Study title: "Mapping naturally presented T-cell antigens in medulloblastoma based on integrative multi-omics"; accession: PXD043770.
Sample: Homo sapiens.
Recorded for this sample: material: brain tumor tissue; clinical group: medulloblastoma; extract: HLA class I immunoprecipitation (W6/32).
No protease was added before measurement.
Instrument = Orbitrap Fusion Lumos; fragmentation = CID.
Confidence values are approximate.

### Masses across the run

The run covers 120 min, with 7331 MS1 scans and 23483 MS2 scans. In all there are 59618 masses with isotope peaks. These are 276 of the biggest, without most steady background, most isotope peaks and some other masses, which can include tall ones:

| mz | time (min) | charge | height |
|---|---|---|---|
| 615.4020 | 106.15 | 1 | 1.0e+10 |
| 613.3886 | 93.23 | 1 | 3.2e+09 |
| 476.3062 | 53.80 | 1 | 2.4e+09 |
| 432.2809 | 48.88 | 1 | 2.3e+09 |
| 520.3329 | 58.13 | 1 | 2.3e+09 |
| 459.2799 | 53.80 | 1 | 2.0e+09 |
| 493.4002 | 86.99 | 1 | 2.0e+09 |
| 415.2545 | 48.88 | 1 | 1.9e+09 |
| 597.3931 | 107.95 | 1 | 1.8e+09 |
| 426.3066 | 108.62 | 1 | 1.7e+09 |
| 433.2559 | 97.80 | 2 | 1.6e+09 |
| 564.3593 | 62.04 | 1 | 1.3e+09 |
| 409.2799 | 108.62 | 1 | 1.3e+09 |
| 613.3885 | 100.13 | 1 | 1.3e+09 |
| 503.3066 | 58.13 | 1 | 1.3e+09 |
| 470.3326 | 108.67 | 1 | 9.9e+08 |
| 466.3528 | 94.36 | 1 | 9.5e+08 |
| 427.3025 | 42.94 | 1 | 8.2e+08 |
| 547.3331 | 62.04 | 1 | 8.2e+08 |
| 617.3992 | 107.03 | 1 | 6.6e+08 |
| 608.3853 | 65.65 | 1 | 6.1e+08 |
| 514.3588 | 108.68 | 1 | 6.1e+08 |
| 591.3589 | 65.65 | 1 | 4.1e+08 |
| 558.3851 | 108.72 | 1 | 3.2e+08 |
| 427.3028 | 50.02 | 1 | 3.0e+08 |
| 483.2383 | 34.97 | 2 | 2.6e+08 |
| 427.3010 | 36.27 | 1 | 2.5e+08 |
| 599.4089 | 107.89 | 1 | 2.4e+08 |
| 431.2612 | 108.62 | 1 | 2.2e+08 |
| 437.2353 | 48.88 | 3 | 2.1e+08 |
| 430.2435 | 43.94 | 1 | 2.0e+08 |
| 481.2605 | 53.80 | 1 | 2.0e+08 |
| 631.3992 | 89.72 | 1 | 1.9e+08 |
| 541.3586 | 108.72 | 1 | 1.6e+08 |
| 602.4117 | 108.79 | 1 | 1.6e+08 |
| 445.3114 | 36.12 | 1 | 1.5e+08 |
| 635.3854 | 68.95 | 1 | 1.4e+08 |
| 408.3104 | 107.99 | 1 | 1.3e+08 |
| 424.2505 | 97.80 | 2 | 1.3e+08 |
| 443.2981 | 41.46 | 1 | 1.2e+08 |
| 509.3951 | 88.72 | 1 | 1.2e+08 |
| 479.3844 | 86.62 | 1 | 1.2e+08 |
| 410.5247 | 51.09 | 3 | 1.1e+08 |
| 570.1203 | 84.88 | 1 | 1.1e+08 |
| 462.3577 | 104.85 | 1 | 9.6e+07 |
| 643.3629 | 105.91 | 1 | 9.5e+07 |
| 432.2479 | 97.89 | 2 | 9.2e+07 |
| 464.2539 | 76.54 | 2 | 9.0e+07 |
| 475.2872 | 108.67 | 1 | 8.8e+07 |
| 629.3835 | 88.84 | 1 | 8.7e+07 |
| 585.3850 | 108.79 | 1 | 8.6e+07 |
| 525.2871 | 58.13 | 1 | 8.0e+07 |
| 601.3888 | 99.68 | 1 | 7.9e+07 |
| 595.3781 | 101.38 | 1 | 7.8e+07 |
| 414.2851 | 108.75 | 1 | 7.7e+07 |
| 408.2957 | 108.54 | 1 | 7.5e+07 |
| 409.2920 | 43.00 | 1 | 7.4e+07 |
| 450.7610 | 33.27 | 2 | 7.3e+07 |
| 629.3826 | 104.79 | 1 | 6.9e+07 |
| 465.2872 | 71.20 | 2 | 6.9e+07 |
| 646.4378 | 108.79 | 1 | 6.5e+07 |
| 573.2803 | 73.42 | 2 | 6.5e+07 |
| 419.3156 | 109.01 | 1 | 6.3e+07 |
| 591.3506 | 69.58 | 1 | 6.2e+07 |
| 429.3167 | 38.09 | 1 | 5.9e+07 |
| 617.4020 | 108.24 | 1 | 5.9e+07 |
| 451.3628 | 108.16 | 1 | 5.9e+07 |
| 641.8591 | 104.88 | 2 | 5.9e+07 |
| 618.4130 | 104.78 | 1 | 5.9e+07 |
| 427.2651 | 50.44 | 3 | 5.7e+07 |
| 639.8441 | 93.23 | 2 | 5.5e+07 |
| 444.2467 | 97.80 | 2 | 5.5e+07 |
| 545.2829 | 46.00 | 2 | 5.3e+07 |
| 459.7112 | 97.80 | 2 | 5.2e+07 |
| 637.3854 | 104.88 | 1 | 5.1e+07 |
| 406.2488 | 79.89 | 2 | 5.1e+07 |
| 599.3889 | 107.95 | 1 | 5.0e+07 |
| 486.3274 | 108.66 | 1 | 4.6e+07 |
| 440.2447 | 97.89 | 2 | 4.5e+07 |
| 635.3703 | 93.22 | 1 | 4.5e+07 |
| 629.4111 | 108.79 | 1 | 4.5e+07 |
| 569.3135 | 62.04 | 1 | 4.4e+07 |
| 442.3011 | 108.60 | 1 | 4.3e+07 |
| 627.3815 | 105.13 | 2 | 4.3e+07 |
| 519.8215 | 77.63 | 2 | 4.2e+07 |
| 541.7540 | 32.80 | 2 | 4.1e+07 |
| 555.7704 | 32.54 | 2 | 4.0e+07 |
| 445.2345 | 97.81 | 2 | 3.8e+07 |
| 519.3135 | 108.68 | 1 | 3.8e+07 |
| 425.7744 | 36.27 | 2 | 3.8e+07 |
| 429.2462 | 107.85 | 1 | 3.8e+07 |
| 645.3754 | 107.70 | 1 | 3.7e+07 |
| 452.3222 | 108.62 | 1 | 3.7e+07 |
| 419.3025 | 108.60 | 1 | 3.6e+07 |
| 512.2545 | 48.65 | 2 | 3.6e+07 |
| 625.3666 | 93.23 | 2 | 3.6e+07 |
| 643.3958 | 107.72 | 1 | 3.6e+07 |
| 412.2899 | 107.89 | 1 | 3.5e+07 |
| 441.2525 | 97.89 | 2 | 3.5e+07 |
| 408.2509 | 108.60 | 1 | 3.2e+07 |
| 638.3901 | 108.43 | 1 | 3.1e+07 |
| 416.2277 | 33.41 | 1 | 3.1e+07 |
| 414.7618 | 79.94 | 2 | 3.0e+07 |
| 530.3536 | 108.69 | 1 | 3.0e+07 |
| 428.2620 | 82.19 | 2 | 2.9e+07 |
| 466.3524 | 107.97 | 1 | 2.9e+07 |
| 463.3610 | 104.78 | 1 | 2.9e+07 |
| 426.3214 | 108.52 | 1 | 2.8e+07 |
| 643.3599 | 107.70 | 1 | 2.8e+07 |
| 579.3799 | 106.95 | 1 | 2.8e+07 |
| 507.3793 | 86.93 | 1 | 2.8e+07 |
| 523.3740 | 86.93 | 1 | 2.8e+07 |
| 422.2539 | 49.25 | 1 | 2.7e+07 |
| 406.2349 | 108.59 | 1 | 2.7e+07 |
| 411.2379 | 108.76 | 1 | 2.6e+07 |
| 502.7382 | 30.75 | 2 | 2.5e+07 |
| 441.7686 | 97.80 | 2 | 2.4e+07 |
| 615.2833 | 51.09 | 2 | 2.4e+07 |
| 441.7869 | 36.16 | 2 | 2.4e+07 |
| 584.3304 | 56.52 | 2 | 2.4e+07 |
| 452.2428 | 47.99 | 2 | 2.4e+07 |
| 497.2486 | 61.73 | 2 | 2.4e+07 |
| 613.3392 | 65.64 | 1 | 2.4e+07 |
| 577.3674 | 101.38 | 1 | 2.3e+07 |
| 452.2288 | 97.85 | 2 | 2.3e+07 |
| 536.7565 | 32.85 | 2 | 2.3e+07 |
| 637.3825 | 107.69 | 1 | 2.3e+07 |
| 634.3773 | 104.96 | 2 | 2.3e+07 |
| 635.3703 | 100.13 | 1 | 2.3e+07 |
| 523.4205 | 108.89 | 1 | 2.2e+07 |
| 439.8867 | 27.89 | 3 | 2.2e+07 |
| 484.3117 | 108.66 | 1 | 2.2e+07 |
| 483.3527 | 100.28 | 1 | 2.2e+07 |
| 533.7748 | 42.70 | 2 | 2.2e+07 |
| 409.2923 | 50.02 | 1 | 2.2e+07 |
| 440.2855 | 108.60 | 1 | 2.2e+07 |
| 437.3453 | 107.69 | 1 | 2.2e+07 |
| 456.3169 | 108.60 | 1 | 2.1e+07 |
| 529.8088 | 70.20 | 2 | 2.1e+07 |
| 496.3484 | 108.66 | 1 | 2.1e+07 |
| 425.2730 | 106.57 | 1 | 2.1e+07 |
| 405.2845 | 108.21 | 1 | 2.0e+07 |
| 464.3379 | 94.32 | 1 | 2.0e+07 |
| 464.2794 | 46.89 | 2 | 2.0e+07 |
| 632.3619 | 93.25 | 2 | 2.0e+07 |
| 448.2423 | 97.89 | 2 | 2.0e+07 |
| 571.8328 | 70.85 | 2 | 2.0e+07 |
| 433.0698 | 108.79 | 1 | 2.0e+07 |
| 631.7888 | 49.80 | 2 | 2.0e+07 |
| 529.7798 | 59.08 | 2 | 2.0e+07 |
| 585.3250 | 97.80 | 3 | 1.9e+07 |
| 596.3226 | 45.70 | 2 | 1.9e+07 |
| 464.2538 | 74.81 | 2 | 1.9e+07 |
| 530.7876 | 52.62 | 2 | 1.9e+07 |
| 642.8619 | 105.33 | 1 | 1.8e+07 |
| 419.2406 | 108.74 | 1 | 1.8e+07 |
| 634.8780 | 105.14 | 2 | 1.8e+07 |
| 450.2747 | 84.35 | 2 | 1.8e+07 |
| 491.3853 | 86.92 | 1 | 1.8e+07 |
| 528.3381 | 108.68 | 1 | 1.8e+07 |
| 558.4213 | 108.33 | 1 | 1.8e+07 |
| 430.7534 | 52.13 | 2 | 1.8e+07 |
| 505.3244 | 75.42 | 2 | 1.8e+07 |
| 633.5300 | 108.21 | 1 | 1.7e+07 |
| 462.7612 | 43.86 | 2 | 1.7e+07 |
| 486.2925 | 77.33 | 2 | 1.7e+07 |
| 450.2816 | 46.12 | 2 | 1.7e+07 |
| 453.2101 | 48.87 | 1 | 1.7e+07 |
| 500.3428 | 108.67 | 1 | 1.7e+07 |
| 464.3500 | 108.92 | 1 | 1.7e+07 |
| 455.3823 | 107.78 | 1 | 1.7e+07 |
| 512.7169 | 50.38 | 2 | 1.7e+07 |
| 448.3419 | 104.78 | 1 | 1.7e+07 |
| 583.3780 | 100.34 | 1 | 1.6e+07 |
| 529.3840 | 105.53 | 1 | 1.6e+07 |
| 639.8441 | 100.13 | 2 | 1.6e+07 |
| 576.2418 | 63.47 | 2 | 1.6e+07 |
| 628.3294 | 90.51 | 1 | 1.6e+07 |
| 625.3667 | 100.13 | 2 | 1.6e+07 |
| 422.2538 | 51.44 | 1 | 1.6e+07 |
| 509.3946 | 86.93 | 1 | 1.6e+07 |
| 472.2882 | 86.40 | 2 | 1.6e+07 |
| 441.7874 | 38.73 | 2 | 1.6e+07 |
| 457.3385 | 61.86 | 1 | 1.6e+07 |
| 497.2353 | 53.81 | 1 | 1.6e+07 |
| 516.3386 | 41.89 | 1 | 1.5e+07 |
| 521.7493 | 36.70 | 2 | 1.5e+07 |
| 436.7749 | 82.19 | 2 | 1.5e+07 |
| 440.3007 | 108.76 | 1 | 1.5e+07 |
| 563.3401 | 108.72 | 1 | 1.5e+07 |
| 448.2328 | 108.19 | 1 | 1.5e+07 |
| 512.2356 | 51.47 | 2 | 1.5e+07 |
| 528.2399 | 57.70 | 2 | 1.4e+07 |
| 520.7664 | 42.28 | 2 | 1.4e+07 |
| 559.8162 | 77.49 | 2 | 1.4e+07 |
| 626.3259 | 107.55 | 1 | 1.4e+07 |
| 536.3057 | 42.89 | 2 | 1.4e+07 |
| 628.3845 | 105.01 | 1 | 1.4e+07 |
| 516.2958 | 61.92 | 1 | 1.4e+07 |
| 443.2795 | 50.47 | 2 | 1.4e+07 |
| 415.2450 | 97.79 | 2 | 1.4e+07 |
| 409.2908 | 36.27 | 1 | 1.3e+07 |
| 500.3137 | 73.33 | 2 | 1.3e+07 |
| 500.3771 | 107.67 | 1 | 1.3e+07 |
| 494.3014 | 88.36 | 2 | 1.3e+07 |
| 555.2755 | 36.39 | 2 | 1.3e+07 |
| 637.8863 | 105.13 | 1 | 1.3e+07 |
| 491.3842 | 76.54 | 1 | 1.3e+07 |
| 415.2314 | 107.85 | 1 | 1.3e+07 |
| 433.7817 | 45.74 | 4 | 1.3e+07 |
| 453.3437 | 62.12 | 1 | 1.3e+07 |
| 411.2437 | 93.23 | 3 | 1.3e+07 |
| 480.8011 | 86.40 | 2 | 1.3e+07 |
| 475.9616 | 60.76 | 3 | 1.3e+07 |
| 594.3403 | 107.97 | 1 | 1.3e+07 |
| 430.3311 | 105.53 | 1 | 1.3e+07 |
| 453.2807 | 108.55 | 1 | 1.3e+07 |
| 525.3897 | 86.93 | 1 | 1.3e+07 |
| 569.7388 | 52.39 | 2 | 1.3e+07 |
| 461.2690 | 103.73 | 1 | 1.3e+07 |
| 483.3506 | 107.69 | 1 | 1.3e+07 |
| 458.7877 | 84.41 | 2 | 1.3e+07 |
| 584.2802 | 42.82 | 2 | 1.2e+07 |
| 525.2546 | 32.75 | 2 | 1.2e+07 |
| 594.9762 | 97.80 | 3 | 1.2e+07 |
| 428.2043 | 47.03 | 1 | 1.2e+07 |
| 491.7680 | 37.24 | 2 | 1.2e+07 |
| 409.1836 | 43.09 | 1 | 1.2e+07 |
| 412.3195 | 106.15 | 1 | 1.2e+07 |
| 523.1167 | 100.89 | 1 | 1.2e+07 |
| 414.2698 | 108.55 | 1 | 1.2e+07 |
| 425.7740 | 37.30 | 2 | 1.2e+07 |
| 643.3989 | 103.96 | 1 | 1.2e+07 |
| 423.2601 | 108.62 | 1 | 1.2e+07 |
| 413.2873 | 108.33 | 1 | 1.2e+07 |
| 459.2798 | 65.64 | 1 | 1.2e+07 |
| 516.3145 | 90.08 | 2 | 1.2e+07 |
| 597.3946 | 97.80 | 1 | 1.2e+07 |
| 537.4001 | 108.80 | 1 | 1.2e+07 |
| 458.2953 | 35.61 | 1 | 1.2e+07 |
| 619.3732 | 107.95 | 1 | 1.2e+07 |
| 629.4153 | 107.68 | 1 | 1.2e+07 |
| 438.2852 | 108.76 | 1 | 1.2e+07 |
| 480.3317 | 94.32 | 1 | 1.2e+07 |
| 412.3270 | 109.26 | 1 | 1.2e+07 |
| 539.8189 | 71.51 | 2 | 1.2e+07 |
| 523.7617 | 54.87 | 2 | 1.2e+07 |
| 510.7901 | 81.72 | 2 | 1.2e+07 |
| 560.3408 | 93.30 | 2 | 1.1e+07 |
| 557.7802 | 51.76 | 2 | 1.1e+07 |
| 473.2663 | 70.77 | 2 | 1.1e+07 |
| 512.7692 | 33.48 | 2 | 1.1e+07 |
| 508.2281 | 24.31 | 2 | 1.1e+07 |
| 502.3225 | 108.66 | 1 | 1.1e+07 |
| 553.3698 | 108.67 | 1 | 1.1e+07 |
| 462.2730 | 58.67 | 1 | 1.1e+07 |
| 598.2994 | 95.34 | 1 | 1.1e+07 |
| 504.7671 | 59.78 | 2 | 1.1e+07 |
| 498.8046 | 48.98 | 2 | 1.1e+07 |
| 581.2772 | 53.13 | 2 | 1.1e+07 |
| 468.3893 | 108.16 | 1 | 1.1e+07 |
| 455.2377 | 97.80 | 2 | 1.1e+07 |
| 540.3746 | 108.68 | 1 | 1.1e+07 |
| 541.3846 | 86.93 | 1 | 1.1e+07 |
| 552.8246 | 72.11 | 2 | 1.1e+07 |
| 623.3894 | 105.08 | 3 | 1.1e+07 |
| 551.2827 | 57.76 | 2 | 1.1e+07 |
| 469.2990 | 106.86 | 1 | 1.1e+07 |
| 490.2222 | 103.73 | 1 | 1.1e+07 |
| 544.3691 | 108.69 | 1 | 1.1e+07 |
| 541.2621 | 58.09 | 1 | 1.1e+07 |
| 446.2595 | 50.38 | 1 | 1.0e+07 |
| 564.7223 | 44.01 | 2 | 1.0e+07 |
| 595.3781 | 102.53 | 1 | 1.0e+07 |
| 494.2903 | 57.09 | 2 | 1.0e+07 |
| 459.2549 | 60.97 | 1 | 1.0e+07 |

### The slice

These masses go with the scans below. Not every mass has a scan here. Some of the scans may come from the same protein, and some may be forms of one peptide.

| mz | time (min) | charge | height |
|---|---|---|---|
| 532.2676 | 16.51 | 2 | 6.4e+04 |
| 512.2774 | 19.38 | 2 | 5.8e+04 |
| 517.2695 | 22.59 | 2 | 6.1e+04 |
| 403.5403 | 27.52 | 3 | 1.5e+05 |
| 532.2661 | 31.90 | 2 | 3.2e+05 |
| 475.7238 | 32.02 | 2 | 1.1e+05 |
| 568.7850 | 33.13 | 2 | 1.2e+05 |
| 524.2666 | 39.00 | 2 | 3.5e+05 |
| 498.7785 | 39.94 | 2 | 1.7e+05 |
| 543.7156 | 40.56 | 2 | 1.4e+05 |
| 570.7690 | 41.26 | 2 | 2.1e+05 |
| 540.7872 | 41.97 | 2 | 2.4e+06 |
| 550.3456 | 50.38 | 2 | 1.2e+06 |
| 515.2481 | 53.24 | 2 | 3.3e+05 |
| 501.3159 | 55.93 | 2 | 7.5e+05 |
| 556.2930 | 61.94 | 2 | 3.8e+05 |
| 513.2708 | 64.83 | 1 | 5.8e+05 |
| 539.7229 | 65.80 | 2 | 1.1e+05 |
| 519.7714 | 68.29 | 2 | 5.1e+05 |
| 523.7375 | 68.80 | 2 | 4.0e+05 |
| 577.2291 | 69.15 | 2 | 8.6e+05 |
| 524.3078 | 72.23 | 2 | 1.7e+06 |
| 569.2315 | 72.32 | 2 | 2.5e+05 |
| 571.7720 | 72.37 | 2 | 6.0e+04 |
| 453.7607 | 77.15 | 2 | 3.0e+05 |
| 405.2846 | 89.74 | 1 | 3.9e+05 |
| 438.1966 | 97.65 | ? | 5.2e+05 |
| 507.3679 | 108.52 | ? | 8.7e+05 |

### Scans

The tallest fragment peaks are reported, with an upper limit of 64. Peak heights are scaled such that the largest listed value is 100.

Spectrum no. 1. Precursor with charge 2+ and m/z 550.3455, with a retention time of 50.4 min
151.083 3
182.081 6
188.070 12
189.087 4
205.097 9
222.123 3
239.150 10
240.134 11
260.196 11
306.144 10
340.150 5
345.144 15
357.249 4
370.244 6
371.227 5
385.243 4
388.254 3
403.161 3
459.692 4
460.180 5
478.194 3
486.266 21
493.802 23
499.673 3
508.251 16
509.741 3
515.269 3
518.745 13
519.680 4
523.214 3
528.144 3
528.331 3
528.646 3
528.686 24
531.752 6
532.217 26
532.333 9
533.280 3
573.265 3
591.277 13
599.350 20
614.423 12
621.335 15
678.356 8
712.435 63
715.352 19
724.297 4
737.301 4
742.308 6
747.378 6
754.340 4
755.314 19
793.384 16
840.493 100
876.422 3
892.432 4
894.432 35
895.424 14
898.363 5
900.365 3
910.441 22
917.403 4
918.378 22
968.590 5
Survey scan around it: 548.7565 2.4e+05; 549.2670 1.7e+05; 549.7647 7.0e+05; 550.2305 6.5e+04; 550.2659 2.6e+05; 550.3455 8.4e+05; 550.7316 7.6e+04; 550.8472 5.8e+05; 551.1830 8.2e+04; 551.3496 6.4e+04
Assigned peaks:
260.20	y2
388.25	y3
614.42	y5
486.27	b4
599.35	b5
712.44	b6
840.49	b7
968.59	b8
370.24	y3-H2O
371.23	y3-NH3
Possible sequences:
1. TRIDLIQKL (confidence 0.99)
From: Suppressor of cytokine signaling 6 (SOCS6, O14544)

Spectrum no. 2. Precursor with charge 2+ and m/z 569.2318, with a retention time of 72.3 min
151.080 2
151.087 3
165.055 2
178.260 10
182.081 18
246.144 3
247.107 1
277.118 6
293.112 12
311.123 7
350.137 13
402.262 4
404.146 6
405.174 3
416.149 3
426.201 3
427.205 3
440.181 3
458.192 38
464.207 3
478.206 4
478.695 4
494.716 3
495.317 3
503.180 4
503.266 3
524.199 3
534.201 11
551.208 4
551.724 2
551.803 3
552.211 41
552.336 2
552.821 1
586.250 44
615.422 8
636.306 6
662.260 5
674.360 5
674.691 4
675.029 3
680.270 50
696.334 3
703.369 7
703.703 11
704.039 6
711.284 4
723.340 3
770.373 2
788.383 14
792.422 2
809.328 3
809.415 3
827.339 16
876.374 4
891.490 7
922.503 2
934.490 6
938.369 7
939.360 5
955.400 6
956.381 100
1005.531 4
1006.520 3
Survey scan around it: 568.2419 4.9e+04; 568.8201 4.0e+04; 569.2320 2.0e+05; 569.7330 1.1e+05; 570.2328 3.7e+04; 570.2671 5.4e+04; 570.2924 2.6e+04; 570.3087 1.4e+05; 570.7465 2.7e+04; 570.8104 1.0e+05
Assigned peaks:
182.08	y1
311.12	y2
458.19	y3
586.25	y4
552.21	b5
680.27	b6
827.34	b7
956.38	b8
293.11	y2-H2O
440.18	y3-H2O
534.20	b5-H2O
662.26	b6-H2O
809.33	b7-H2O
938.37	b8-H2O
939.36	b8-NH3
277.12	int FE
405.17	int QFE
Possible sequences:
1. MTDGFQFEY (confidence 0.99)
From: Collagen alpha-1(I) chain (COL1A1, P02452)

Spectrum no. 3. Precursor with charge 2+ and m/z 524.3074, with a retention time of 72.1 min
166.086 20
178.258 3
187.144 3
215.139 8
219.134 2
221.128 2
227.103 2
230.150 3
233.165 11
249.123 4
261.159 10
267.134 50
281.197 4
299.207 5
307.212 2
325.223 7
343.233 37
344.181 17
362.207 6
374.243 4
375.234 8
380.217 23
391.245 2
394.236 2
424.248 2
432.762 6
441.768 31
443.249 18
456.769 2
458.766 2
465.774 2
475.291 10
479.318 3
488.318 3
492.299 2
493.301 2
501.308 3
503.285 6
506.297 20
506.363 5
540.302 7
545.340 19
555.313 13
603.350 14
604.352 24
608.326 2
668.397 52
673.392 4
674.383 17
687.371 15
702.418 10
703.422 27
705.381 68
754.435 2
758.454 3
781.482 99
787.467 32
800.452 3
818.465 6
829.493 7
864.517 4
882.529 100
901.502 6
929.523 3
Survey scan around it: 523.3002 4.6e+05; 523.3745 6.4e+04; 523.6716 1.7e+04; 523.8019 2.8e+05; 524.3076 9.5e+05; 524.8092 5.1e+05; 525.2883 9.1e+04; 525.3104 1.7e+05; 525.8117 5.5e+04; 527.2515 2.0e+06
Assigned peaks:
166.09	y1
267.13	y2
380.22	y3
493.30	y4
608.33	y5
705.38	y6
818.47	y7
230.15	b2
343.23	b3
555.31	b5
668.40	b6
781.48	b7
391.25	b7 2+
882.53	b8
441.77	b8 2+
249.12	y2-H2O
362.21	y3-H2O
475.29	y4-H2O
687.37	y6-H2O
800.45	y7-H2O
901.50	y8-H2O
325.22	b3-H2O
864.52	b8-H2O
432.76	b8-H2O 2+
187.14	int TL-CO
215.14	int TL
443.25	int DILT
540.30	int PDILT
Possible sequences:
1. KTLPDILTF (confidence 0.99)
From: G/T mismatch-specific thymine DNA glycosylase (TDG, Q13569)
Another precursor seems to contribute: FLLEGIRSL, 2+, precursor 524.31. Ions: y2 219.13, b2 261.16, b3 374.24, y3 375.23, y4 488.32, b4 503.29, y5 545.34, b6 673.39, y6 674.38, y7 787.47, b7 829.49

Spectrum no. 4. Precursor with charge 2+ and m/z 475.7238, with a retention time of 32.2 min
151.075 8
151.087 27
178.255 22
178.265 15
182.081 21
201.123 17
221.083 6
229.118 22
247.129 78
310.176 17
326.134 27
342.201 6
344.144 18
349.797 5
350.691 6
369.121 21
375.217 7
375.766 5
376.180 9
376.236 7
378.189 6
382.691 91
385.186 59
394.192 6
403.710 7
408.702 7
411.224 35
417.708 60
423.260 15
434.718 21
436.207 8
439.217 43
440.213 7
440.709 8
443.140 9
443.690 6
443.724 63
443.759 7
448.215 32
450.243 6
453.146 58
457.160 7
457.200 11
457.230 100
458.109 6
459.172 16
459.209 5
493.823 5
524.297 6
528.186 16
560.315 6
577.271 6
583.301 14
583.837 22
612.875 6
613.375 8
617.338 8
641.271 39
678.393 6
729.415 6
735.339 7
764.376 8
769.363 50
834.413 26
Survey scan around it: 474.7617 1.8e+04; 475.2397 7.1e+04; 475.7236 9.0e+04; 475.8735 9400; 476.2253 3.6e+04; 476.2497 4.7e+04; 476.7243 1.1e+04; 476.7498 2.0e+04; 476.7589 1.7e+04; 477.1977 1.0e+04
Assigned peaks:
182.08	y1
310.18	y2
423.26	y3
560.32	y4
617.34	y5
764.38	y6
382.69	y6 2+
528.19	b5
641.27	b6
769.36	b7
385.19	b7 2+
350.69	y6-CH4SO 2+
577.27	b6-CH4SO
376.18	b7-H2O 2+
443.72	precursor-CH4SO 2+
Possible sequences:
1. ADM(ox)GHLKY (confidence 0.99)
From: Proliferating cell nuclear antigen (PCNA, P12004)

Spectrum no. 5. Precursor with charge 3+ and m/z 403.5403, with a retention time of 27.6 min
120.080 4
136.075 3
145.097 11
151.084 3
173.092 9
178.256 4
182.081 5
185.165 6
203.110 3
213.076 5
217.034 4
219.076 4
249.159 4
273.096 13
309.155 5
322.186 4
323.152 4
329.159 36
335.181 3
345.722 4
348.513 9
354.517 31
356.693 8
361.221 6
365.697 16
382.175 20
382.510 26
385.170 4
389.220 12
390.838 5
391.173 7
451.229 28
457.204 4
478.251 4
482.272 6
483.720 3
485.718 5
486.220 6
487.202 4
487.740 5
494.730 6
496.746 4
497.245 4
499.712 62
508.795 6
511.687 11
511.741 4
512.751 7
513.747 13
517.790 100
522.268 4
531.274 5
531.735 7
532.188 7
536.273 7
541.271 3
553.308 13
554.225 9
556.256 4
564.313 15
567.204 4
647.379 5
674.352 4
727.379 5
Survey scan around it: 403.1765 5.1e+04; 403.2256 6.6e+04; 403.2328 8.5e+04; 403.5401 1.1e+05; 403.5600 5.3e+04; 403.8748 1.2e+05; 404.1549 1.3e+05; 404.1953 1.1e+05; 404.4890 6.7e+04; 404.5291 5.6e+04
Assigned peaks:
322.19	y2
451.23	y3
564.31	y4
727.38	y5
536.27	y8 2+
323.15	b5 2+
522.27	b8 2+
335.18	b3-H2O
513.75	b8-NH3 2+
120.08	imm F
136.08	imm Y
Possible sequences:
1. HSKEYIERF (confidence 0.90)
From: Phosphatidylinositol 3-kinase regulatory subunit gamma (PIK3R3, Q92569)

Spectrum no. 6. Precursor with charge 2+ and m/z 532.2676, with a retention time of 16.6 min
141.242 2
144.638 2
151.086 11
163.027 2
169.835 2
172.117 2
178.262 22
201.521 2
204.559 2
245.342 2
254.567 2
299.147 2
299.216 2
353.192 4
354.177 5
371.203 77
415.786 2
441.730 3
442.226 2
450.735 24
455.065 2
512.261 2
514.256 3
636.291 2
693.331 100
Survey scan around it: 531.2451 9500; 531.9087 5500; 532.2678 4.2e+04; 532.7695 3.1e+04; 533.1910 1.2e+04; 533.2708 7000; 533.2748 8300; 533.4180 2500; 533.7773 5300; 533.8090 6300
Assigned peaks: no assignments
Possible sequences: not identified

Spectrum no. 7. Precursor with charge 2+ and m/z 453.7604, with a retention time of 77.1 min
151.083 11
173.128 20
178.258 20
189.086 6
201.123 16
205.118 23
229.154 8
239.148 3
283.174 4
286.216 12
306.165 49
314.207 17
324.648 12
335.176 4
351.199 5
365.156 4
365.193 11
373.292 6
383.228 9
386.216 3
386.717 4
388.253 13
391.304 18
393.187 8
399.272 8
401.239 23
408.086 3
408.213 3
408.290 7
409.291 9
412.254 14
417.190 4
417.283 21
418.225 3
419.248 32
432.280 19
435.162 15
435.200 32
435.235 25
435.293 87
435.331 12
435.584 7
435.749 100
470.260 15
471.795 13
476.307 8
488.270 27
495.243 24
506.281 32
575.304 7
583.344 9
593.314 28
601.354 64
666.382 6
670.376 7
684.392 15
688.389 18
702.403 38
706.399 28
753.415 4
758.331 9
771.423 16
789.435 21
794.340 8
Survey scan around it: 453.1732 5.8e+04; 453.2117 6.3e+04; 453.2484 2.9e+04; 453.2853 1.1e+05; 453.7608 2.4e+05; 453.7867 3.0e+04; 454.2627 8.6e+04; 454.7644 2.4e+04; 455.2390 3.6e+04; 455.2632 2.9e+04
Assigned peaks:
205.12	y2
306.17	y3
419.25	y4
506.28	y5
593.31	y6
706.40	y7
201.12	b2
314.21	b3
401.24	b4
488.27	b5
601.35	b6
702.40	b7
789.44	b8
575.30	y6-H2O
688.39	y7-H2O
383.23	b4-H2O
470.26	b5-H2O
583.34	b6-H2O
684.39	b7-H2O
771.42	b8-H2O
173.13	a2
189.09	int TS
Possible sequences:
1. SILSSLTSV (confidence 0.99)
From: Regulation of nuclear pre-mRNA domain-containing protein 2 (RPRD2, Q5VT52)

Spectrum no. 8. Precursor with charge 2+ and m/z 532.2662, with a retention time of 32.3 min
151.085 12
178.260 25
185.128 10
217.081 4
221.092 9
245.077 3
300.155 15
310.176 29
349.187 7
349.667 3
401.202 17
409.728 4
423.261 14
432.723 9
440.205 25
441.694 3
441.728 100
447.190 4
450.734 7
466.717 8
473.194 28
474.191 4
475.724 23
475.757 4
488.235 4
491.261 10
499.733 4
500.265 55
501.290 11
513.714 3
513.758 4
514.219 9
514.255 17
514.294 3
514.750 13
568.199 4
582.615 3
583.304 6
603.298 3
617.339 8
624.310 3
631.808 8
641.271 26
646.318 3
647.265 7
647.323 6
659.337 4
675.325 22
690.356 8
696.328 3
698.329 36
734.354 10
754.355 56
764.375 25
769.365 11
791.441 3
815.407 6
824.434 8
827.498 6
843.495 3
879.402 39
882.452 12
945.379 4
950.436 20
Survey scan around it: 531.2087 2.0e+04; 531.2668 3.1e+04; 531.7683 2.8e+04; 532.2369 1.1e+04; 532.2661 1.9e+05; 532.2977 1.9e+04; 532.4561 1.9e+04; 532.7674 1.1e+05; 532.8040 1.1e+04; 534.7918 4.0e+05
Compared with scan 4, the neutral mass is about 113.08 Da heavier. Shared peaks include that scan's y2, y3, y5 and y6. Shifted by that mass, divided by the ion's charge: that scan's b5 to 641.27 (b6 here), b6 to 754.36 (b7 here), b7 to 882.45 (b8 here), b7 2+ to 441.73 (b8 2+ here).
Assigned peaks:
310.18	y2
423.26	y3
617.34	y5
764.38	y6
879.40	y7
440.21	y7 2+
950.44	y8
475.72	y8 2+
185.13	b2
300.16	b3
447.19	b4
641.27	b6
754.36	b7
882.45	b8
441.73	b8 2+
815.41	y7-CH4SO
466.72	y8-H2O 2+
690.36	b7-CH4SO
432.72	b8-H2O 2+
500.27	precursor-CH4SO 2+
Possible sequences:
1. IADM(ox)GHLKY (confidence 0.99)
From: Proliferating cell nuclear antigen (PCNA, P12004)

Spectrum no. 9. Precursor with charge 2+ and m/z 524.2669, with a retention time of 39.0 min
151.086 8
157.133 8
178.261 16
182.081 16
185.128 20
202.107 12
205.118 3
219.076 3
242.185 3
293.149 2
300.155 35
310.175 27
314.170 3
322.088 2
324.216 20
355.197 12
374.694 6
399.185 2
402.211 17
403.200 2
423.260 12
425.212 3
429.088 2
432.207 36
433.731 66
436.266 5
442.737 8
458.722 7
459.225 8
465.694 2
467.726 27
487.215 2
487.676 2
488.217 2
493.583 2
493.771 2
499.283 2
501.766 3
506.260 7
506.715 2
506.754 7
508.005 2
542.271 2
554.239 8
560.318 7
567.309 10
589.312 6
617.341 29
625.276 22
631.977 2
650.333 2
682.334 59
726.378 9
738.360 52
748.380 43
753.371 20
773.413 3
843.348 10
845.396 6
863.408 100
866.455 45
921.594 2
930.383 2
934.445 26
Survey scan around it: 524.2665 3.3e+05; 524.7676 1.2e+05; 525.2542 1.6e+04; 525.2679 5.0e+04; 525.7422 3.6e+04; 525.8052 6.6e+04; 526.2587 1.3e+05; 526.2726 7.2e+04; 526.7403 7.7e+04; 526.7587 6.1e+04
Compared with scan 8, this peptide measures about 16.00 Da lighter. Recurring here: that scan's b2, b3, y2, y3 and y5. Shifted by that mass, divided by the ion's charge: that scan's b6 to 625.28, b7 to 738.36, b8 to 866.46, b8 2+ to 433.73, y6 to 748.38.
Assigned peaks:
182.08	y1
310.18	y2
423.26	y3
560.32	y4
617.34	y5
748.38	y6
374.69	y6 2+
863.41	y7
432.21	y7 2+
934.45	y8
467.73	y8 2+
185.13	b2
300.16	b3
488.22	b5
625.28	b6
738.36	b7
866.46	b8
433.73	b8 2+
293.15	y2-NH3
845.40	y7-H2O
458.72	y8-H2O 2+
157.13	a2
242.19	int LK
436.27	int GHLK
459.23	y8-H2O 2+ M+1
Possible sequences:
1. IADMGHLKY (confidence 0.99)
From: Proliferating cell nuclear antigen (PCNA, P12004)

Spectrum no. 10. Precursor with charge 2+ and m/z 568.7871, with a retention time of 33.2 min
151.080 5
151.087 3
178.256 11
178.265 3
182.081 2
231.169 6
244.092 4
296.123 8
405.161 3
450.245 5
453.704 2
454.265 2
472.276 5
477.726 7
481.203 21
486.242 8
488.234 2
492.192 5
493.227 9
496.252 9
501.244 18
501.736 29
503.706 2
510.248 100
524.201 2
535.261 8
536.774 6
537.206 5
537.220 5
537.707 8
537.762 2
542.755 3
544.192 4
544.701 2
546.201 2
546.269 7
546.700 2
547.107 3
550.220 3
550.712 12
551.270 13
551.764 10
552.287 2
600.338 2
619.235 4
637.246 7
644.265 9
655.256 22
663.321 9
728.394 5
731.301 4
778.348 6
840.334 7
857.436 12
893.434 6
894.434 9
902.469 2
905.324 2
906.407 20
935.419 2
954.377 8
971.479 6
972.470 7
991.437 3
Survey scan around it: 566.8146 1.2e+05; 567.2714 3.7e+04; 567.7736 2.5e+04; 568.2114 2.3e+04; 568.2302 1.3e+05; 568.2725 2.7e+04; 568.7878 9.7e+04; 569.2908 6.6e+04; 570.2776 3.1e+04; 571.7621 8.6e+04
Assigned peaks:
231.17	y2
893.43	y7
535.26	b4
663.32	b5
778.35	b6
906.41	b7
453.70	b7 2+
510.25	b8 2+
501.24	b8-H2O 2+
501.74	b8-NH3 2+
Possible sequences:
1. SRYQQDQLV (confidence 0.90)
From: Phosphatidylinositol 3-kinase regulatory subunit gamma (PIK3R3, Q92569)
Another precursor seems to contribute: TTDSSYGQNY, 2+, precursor 568.23. Ions: y1 182.08, y2 296.12, b4 405.16, y4 481.20, b5 492.19, y5 644.27, b6 655.26, y6 731.30, b8 840.33, b9 954.38

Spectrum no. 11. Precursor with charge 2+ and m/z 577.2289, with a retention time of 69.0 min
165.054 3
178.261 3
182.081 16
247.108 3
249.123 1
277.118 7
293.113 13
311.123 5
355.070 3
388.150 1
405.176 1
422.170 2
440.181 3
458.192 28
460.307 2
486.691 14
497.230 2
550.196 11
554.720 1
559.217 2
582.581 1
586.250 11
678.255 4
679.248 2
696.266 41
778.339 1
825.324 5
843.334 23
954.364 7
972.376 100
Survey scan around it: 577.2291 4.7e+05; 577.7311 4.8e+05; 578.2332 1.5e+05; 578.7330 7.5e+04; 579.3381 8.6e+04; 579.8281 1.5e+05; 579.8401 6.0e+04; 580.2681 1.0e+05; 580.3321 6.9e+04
Compared with scan 2, this peptide measures about 15.99 Da heavier. Shared peaks include scan 2's y1, y2, y3 and y4. Shifted by that mass: scan 2's b6 to 696.27, b7 to 843.33, b8 to 972.38.
Assigned peaks:
182.08	y1
311.12	y2
458.19	y3
586.25	y4
696.27	b6
843.33	b7
972.38	b8
293.11	y2-H2O
440.18	y3-H2O
550.20	b5-H2O
678.26	b6-H2O
825.32	b7-H2O
954.36	b8-H2O
249.12	int FE-CO
277.12	int FE
405.18	int QFE
Possible sequences:
1. M(ox)TDGFQFEY (confidence 0.99)
From: Collagen alpha-1(I) chain (COL1A1, P02452)

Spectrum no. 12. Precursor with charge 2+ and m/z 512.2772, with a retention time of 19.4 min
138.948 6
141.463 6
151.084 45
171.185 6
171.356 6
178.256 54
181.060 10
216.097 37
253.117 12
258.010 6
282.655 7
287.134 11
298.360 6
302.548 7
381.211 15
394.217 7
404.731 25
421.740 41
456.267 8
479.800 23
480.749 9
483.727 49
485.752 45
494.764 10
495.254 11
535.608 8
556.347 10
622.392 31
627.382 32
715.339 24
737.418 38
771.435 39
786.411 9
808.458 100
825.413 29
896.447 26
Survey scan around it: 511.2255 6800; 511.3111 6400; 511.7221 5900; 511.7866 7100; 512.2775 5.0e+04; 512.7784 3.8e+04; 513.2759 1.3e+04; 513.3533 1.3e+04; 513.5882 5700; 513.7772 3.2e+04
Assigned peaks:
253.12	y2
381.21	y3
622.39	y5
737.42	y6
808.46	y7
404.73	y7 2+
216.10	b2
287.13	b3
771.44	b7
421.74	b8 2+
Possible sequences:
1. SQADIKKAY (confidence 0.99)
From: DnaJ homolog subfamily C member 16 (DNAJC16, Q9Y2G8)

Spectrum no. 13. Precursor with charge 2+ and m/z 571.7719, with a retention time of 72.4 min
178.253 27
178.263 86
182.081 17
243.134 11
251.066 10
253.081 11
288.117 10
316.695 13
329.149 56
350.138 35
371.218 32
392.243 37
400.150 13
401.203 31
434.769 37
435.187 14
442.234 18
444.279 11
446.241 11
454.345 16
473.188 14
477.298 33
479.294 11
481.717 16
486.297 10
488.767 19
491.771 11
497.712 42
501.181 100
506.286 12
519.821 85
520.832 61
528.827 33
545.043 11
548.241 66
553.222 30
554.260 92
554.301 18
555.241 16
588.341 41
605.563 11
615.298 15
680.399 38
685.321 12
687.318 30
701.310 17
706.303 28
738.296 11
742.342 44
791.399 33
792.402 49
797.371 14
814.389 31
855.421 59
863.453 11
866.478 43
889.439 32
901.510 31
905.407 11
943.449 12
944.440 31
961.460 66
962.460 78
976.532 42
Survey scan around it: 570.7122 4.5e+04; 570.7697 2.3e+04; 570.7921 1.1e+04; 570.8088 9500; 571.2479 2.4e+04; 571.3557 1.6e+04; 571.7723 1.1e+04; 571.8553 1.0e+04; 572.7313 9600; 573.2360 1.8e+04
Assigned peaks:
182.08	y1
329.15	y2
442.23	y3
685.32	y5
742.34	y6
855.42	y7
288.12	b3
401.20	b4
701.31	b7
814.39	b8
961.46	b9
554.26	b6-H2O
555.24	b6-NH3
797.37	b8-NH3
943.45	b9-H2O
944.44	b9-NH3
962.46	b9 M+1
Possible sequences:
1. GTELGNELFY (confidence 0.99)
From: Sphingosine-1-phosphate phosphatase 1 (SGPP1, Q9BX95)

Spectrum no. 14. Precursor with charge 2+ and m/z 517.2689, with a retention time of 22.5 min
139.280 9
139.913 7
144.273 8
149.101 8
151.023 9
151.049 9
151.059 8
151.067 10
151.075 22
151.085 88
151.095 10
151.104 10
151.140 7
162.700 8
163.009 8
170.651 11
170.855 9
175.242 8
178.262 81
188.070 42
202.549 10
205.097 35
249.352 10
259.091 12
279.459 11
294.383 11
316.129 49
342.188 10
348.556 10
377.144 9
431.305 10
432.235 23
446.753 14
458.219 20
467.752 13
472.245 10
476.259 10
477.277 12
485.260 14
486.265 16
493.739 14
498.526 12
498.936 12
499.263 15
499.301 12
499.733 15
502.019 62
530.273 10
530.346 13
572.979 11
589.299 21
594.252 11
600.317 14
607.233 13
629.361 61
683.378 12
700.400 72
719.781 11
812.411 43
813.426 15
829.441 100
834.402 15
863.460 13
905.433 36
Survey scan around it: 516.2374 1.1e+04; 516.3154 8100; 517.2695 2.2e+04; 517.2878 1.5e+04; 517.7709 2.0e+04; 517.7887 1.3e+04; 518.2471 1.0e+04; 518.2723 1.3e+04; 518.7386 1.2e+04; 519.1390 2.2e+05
Assigned peaks:
205.10	y1
607.23	y5
834.40	y7
905.43	y8
700.40	b7
829.44	b8
316.13	y2-H2O
683.38	b7-NH3
342.19	b7-NH3 2+
812.41	b8-NH3
Possible sequences:
1. KAKVTGDEW (confidence 0.95)
From: Glycogen [starch] synthase, muscle (GYS1, P13807)

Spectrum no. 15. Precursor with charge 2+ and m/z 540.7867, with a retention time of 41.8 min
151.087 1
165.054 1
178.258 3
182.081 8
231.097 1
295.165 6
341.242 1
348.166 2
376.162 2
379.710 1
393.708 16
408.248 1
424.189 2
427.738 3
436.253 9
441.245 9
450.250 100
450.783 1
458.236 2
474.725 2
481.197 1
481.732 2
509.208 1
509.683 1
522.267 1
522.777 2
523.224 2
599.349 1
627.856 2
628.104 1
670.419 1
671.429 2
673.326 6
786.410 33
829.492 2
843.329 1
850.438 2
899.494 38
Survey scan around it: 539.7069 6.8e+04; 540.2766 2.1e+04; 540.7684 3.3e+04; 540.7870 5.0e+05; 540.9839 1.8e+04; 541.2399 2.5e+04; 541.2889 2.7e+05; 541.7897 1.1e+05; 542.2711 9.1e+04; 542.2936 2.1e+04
Assigned peaks:
182.08	y1
295.17	y2
408.25	y3
458.24	b4
673.33	b6
786.41	b7
393.71	b7 2+
899.49	b8
450.25	b8 2+
441.25	b8-H2O 2+
231.10	int TE
Possible sequences:
1. RTEASQLLY (confidence 0.99)
From: Dedicator of cytokinesis protein 9 (DOCK9, Q9BZ29)

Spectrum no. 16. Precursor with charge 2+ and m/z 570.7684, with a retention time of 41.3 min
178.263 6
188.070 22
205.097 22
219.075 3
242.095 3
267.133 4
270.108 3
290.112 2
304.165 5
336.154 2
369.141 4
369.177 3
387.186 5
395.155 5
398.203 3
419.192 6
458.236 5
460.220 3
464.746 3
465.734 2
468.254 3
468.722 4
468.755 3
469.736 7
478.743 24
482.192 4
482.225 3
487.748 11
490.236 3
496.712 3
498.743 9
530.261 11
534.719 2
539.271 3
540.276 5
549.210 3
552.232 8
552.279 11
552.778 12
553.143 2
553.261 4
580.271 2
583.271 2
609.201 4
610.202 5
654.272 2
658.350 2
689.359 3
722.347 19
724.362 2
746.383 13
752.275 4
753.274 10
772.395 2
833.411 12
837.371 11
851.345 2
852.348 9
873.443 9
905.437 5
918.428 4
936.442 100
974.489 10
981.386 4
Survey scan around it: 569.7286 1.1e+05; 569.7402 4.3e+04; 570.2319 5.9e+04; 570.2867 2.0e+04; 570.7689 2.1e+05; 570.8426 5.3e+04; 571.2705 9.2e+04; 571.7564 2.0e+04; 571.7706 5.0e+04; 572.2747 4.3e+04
Assigned peaks:
205.10	y1
304.17	y2
419.19	y3
689.36	y6
746.38	y7
833.41	y8
498.74	y9 2+
395.16	b4
580.27	b6
722.35	b8
837.37	b9
936.44	b10
468.72	b10 2+
290.11	b3-H2O
918.43	b10-H2O
552.28	a6
Possible sequences:
1. GSYSGKAADVW (confidence 0.99)
From: Tribbles homolog 2 (TRIB2, Q92519)
Another precursor seems to contribute: RSVDVTNTTF, 2+, precursor 570.29. Ions: y2 267.13, b4 458.24, y4 482.23, y5 583.27, b6 658.35, b7 772.40, b8 873.44, b9 974.49

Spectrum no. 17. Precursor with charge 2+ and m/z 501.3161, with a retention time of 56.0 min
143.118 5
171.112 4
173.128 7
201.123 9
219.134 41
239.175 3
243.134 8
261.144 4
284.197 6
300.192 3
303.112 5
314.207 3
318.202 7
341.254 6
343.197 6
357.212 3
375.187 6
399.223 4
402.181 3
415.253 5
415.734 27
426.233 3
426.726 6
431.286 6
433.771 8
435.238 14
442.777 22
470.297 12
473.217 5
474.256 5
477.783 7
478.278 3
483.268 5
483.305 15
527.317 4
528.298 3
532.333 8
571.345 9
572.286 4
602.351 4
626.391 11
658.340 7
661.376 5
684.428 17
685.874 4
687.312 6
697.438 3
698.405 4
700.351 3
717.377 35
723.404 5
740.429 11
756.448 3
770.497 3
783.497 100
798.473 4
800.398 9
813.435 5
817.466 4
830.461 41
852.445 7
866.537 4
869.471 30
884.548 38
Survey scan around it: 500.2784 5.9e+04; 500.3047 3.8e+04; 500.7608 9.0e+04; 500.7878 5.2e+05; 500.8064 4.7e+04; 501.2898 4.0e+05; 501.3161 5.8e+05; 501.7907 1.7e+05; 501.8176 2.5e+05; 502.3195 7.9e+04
Assigned peaks:
219.13	y2
318.20	y3
431.29	y4
532.33	y5
661.38	y6
341.25	b3
470.30	b4
571.35	b5
684.43	b6
783.50	b7
884.55	b8
442.78	b8 2+
201.12	y2-H2O
300.19	y3-H2O
756.45	y7-H2O
866.54	b8-H2O
433.77	b8-H2O 2+
243.13	int LE
314.21	int TLV
415.25	int TLVT
Possible sequences:
1. KVLETLVTV (confidence 0.99)
From: HEAT repeat-containing protein 5A (HEATR5A, Q86XA9)
Another precursor seems to contribute: GLIDKVNEL, 2+, precursor 500.79. Ions: b2 171.11, y2 261.14, b3 284.20, y3 375.19, b4 399.22, y4 474.26, b5 527.32, y5 602.35, b6 626.39, y6 717.38, b7 740.43, y7 830.46, b8 869.47

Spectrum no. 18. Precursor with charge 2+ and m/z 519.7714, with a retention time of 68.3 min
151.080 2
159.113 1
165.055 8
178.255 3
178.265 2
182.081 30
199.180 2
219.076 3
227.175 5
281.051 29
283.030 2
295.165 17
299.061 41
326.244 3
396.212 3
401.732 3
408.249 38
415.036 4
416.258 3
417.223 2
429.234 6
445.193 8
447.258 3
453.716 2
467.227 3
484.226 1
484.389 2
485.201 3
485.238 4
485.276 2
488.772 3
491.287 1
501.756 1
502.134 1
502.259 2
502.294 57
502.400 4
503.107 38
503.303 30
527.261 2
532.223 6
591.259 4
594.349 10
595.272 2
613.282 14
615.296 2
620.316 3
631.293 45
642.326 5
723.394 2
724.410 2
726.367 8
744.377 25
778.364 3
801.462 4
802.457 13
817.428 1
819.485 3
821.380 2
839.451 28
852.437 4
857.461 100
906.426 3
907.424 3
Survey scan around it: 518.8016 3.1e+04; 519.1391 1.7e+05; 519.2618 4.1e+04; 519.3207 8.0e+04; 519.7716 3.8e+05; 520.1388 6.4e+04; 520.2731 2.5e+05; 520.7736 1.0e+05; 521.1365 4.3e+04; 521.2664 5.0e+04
Assigned peaks:
182.08	y1
295.17	y2
408.25	y3
594.35	y5
723.39	y6
852.44	y7
445.19	b4
532.22	b5
631.29	b6
744.38	b7
857.46	b8
613.28	b6-H2O
726.37	b7-H2O
839.45	b8-H2O
159.11	a2
199.18	int LL-CO
227.18	int LL
326.24	int VLL
429.23	int ESVL
Possible sequences:
1. SVEESVLLY (confidence 0.95)
From: E3 SUMO-protein ligase ZNF451 (ZNF451, Q9Y4E5)

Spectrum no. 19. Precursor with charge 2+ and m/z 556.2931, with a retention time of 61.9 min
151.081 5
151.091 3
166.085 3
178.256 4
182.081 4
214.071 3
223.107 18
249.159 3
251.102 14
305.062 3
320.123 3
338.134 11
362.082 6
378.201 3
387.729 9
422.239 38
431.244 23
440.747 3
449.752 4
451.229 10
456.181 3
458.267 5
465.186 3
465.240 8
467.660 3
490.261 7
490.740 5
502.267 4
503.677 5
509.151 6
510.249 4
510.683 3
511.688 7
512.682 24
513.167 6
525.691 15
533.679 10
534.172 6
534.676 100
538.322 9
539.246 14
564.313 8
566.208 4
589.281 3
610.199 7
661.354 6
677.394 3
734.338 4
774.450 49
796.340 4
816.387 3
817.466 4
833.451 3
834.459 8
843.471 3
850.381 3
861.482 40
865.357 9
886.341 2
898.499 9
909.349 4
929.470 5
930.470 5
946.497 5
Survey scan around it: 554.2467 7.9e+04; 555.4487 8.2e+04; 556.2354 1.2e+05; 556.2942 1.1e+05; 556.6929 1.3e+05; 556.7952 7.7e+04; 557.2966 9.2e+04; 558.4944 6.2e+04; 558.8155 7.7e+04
Assigned peaks:
166.09	y1
451.23	y3
564.31	y4
677.39	y5
774.45	y6
387.73	y6 2+
861.48	y7
431.24	y7 2+
251.10	b2
338.13	b3
661.35	b6
946.50	b8
843.47	y7-H2O
422.24	y7-H2O 2+
320.12	b3-H2O
929.47	b8-NH3
465.24	b8-NH3 2+
223.11	a2
930.47	b8-NH3 M+1
Possible sequences:
1. SYSPLLREF (confidence 0.99)
From: Laminin subunit alpha-5 (LAMA5, O15230)

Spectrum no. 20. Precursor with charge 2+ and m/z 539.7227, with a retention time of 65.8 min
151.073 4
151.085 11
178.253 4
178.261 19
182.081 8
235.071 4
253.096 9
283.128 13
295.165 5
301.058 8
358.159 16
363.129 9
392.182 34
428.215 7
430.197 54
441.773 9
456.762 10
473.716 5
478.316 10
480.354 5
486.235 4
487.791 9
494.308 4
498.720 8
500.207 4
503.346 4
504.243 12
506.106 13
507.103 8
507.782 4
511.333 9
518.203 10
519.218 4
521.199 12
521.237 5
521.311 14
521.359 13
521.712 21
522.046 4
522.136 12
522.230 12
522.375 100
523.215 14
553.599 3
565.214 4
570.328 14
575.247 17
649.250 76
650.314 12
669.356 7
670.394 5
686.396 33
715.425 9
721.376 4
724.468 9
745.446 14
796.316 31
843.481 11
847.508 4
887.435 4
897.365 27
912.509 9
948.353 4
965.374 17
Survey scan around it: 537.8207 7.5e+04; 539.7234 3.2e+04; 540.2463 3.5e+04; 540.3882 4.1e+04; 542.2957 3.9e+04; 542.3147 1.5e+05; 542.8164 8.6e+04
Assigned peaks:
182.08	y1
283.13	y2
430.20	y3
235.07	b2
649.25	b6
796.32	b7
897.37	b8
Possible sequences:
1. M(ox)SDDALFTY (confidence 0.95)
From: Dedicator of cytokinesis protein 9 (DOCK9, Q9BZ29)

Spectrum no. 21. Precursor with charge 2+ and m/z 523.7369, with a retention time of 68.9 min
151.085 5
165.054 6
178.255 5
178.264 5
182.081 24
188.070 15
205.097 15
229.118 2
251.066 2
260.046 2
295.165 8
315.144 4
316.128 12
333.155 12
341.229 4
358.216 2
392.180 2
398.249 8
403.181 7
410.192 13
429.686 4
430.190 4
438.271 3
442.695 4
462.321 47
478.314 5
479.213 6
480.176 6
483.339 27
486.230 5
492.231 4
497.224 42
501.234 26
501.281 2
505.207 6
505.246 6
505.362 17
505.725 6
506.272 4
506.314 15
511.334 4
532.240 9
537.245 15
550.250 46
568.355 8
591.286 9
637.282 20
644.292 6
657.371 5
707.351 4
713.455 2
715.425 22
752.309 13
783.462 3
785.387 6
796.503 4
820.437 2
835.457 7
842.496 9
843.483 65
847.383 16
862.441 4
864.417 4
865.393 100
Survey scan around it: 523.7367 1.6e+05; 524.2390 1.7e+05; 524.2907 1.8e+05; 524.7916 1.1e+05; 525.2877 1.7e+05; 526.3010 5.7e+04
Assigned peaks:
182.08	y1
295.17	y2
410.19	y3
497.22	y4
644.29	y5
403.18	b4
550.25	b5
637.28	b6
752.31	b7
865.39	b8
392.18	y3-H2O
479.21	y4-H2O
532.24	b5-H2O
847.38	b8-H2O
229.12	int DL
Possible sequences:
1. LSDSFSDLY (confidence 0.99)
From: Nucleoporin NDC1 (NDC1, Q9BTX1)
Another precursor seems to contribute: RALGIGFQW, 2+, precursor 524.29. Ions: y1 205.10, y2 333.16, b3 341.23, b4 398.25, b5 511.33, y4 537.25, b6 568.36, y6 707.35, b7 715.43, y7 820.44, b8 843.48

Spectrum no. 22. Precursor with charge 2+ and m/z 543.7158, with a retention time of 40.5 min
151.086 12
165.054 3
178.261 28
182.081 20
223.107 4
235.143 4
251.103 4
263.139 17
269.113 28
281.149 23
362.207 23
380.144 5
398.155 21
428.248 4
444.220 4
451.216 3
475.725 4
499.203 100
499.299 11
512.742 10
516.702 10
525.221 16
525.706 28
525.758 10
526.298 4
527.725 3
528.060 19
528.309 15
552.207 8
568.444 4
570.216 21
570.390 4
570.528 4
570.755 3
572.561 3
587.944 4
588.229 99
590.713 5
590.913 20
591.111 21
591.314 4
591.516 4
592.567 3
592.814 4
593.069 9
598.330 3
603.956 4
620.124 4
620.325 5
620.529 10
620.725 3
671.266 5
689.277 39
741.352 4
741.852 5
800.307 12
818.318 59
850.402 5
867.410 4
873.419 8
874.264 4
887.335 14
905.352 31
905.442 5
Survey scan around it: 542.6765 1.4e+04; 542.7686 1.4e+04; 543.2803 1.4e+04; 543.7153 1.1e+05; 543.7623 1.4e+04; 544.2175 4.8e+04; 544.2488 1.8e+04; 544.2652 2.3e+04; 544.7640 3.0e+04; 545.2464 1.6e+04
Assigned peaks:
182.08	y1
269.11	y2
398.16	y3
499.20	y4
251.10	b2
588.23	b5
689.28	b6
818.32	b7
905.35	b8
380.14	y3-H2O
570.22	b5-H2O
671.27	b6-H2O
800.31	b7-H2O
887.34	b8-H2O
223.11	a2
Possible sequences:
1. YSSSYTESY (confidence 0.99)
From: Polyadenylate-binding protein-interacting protein 1 (PAIP1, Q9H074)

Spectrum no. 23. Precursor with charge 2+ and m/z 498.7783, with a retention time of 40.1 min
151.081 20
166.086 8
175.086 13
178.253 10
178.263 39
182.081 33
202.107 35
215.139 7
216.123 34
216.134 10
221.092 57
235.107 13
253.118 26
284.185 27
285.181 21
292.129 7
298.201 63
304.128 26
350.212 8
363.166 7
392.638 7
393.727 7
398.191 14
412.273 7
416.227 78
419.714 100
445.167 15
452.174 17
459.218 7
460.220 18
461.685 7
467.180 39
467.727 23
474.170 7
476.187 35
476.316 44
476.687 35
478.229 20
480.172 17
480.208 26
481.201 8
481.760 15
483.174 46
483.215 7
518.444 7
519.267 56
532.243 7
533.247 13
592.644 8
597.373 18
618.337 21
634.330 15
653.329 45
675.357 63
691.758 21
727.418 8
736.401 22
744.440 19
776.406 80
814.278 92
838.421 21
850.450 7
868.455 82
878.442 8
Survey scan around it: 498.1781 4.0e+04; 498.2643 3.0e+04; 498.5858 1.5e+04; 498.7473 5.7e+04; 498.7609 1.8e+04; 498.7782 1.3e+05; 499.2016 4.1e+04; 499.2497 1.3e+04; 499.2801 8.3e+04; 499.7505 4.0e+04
Assigned peaks:
166.09	y1
253.12	y2
653.33	y6
868.46	y8
216.13	b2
597.37	b6
744.44	b7
235.11	y2-H2O
850.45	y8-H2O
727.42	b7-NH3
Possible sequences:
1. KSKPGVFSF (confidence 0.90)
From: Glutamate receptor 2 (GRIA2, P42262) (or a close relative)

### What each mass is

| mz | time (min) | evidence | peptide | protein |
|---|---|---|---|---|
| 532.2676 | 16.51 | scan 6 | unknown | - |
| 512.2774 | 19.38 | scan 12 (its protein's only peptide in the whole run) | SQADIKKAY | DNAJC16 (rests on one peptide) |
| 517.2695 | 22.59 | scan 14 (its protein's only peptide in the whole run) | KAKVTGDEW | GYS1 (rests on one peptide) |
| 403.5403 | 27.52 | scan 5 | HSKEYIERF | PIK3R3 |
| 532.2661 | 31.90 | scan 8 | IADM(ox)GHLKY | PCNA |
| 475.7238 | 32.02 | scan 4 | ADM(ox)GHLKY | PCNA |
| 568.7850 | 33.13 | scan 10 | SRYQQDQLV | PIK3R3 |
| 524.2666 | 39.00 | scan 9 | IADMGHLKY | PCNA |
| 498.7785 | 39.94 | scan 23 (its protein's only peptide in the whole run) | KSKPGVFSF | GRIA2 (or a close relative) (rests on one peptide) |
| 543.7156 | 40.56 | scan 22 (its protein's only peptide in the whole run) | YSSSYTESY | PAIP1 (rests on one peptide) |
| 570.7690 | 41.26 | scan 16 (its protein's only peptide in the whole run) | GSYSGKAADVW | TRIB2 (rests on one peptide) |
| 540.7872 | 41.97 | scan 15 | RTEASQLLY | DOCK9 |
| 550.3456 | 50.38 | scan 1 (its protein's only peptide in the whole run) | TRIDLIQKL | SOCS6 (rests on one peptide) |
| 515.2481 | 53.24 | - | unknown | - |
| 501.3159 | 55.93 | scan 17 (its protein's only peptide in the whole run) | KVLETLVTV | HEATR5A (rests on one peptide) |
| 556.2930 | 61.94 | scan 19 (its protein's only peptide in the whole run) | SYSPLLREF | LAMA5 (rests on one peptide) |
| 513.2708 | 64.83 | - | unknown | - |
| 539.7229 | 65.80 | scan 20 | M(ox)SDDALFTY | DOCK9 |
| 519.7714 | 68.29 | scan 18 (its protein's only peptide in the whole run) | SVEESVLLY | ZNF451 (rests on one peptide) |
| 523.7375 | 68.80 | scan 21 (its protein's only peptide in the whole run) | LSDSFSDLY | NDC1 (rests on one peptide) |
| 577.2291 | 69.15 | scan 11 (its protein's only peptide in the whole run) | M(ox)TDGFQFEY | COL1A1 (rests on one peptide) |
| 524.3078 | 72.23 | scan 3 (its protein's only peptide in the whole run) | KTLPDILTF | TDG (rests on one peptide) |
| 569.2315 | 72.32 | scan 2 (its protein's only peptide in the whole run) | MTDGFQFEY | COL1A1 (rests on one peptide) |
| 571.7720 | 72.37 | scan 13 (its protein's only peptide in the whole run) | GTELGNELFY | SGPP1 (rests on one peptide) |
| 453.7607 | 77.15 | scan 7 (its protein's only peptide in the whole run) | SILSSLTSV | RPRD2 (rests on one peptide) |
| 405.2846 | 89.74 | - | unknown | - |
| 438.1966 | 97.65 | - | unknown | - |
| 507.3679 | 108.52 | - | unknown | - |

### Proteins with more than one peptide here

- Scans 4, 8 and 9: 2 peptides of Proliferating cell nuclear antigen (PCNA, P12004). These scans cover residues 241-249 of its 261 residues.
- Scans 5 and 10: 2 peptides of Phosphatidylinositol 3-kinase regulatory subunit gamma (PIK3R3, Q92569). These scans cover residues 161-169 and 236-244 of its 461 residues.
- Scans 15 and 20: 2 peptides of Dedicator of cytokinesis protein 9 (DOCK9, Q9BZ29). These scans cover residues 1314-1322 and 1494-1502 of its 2069 residues.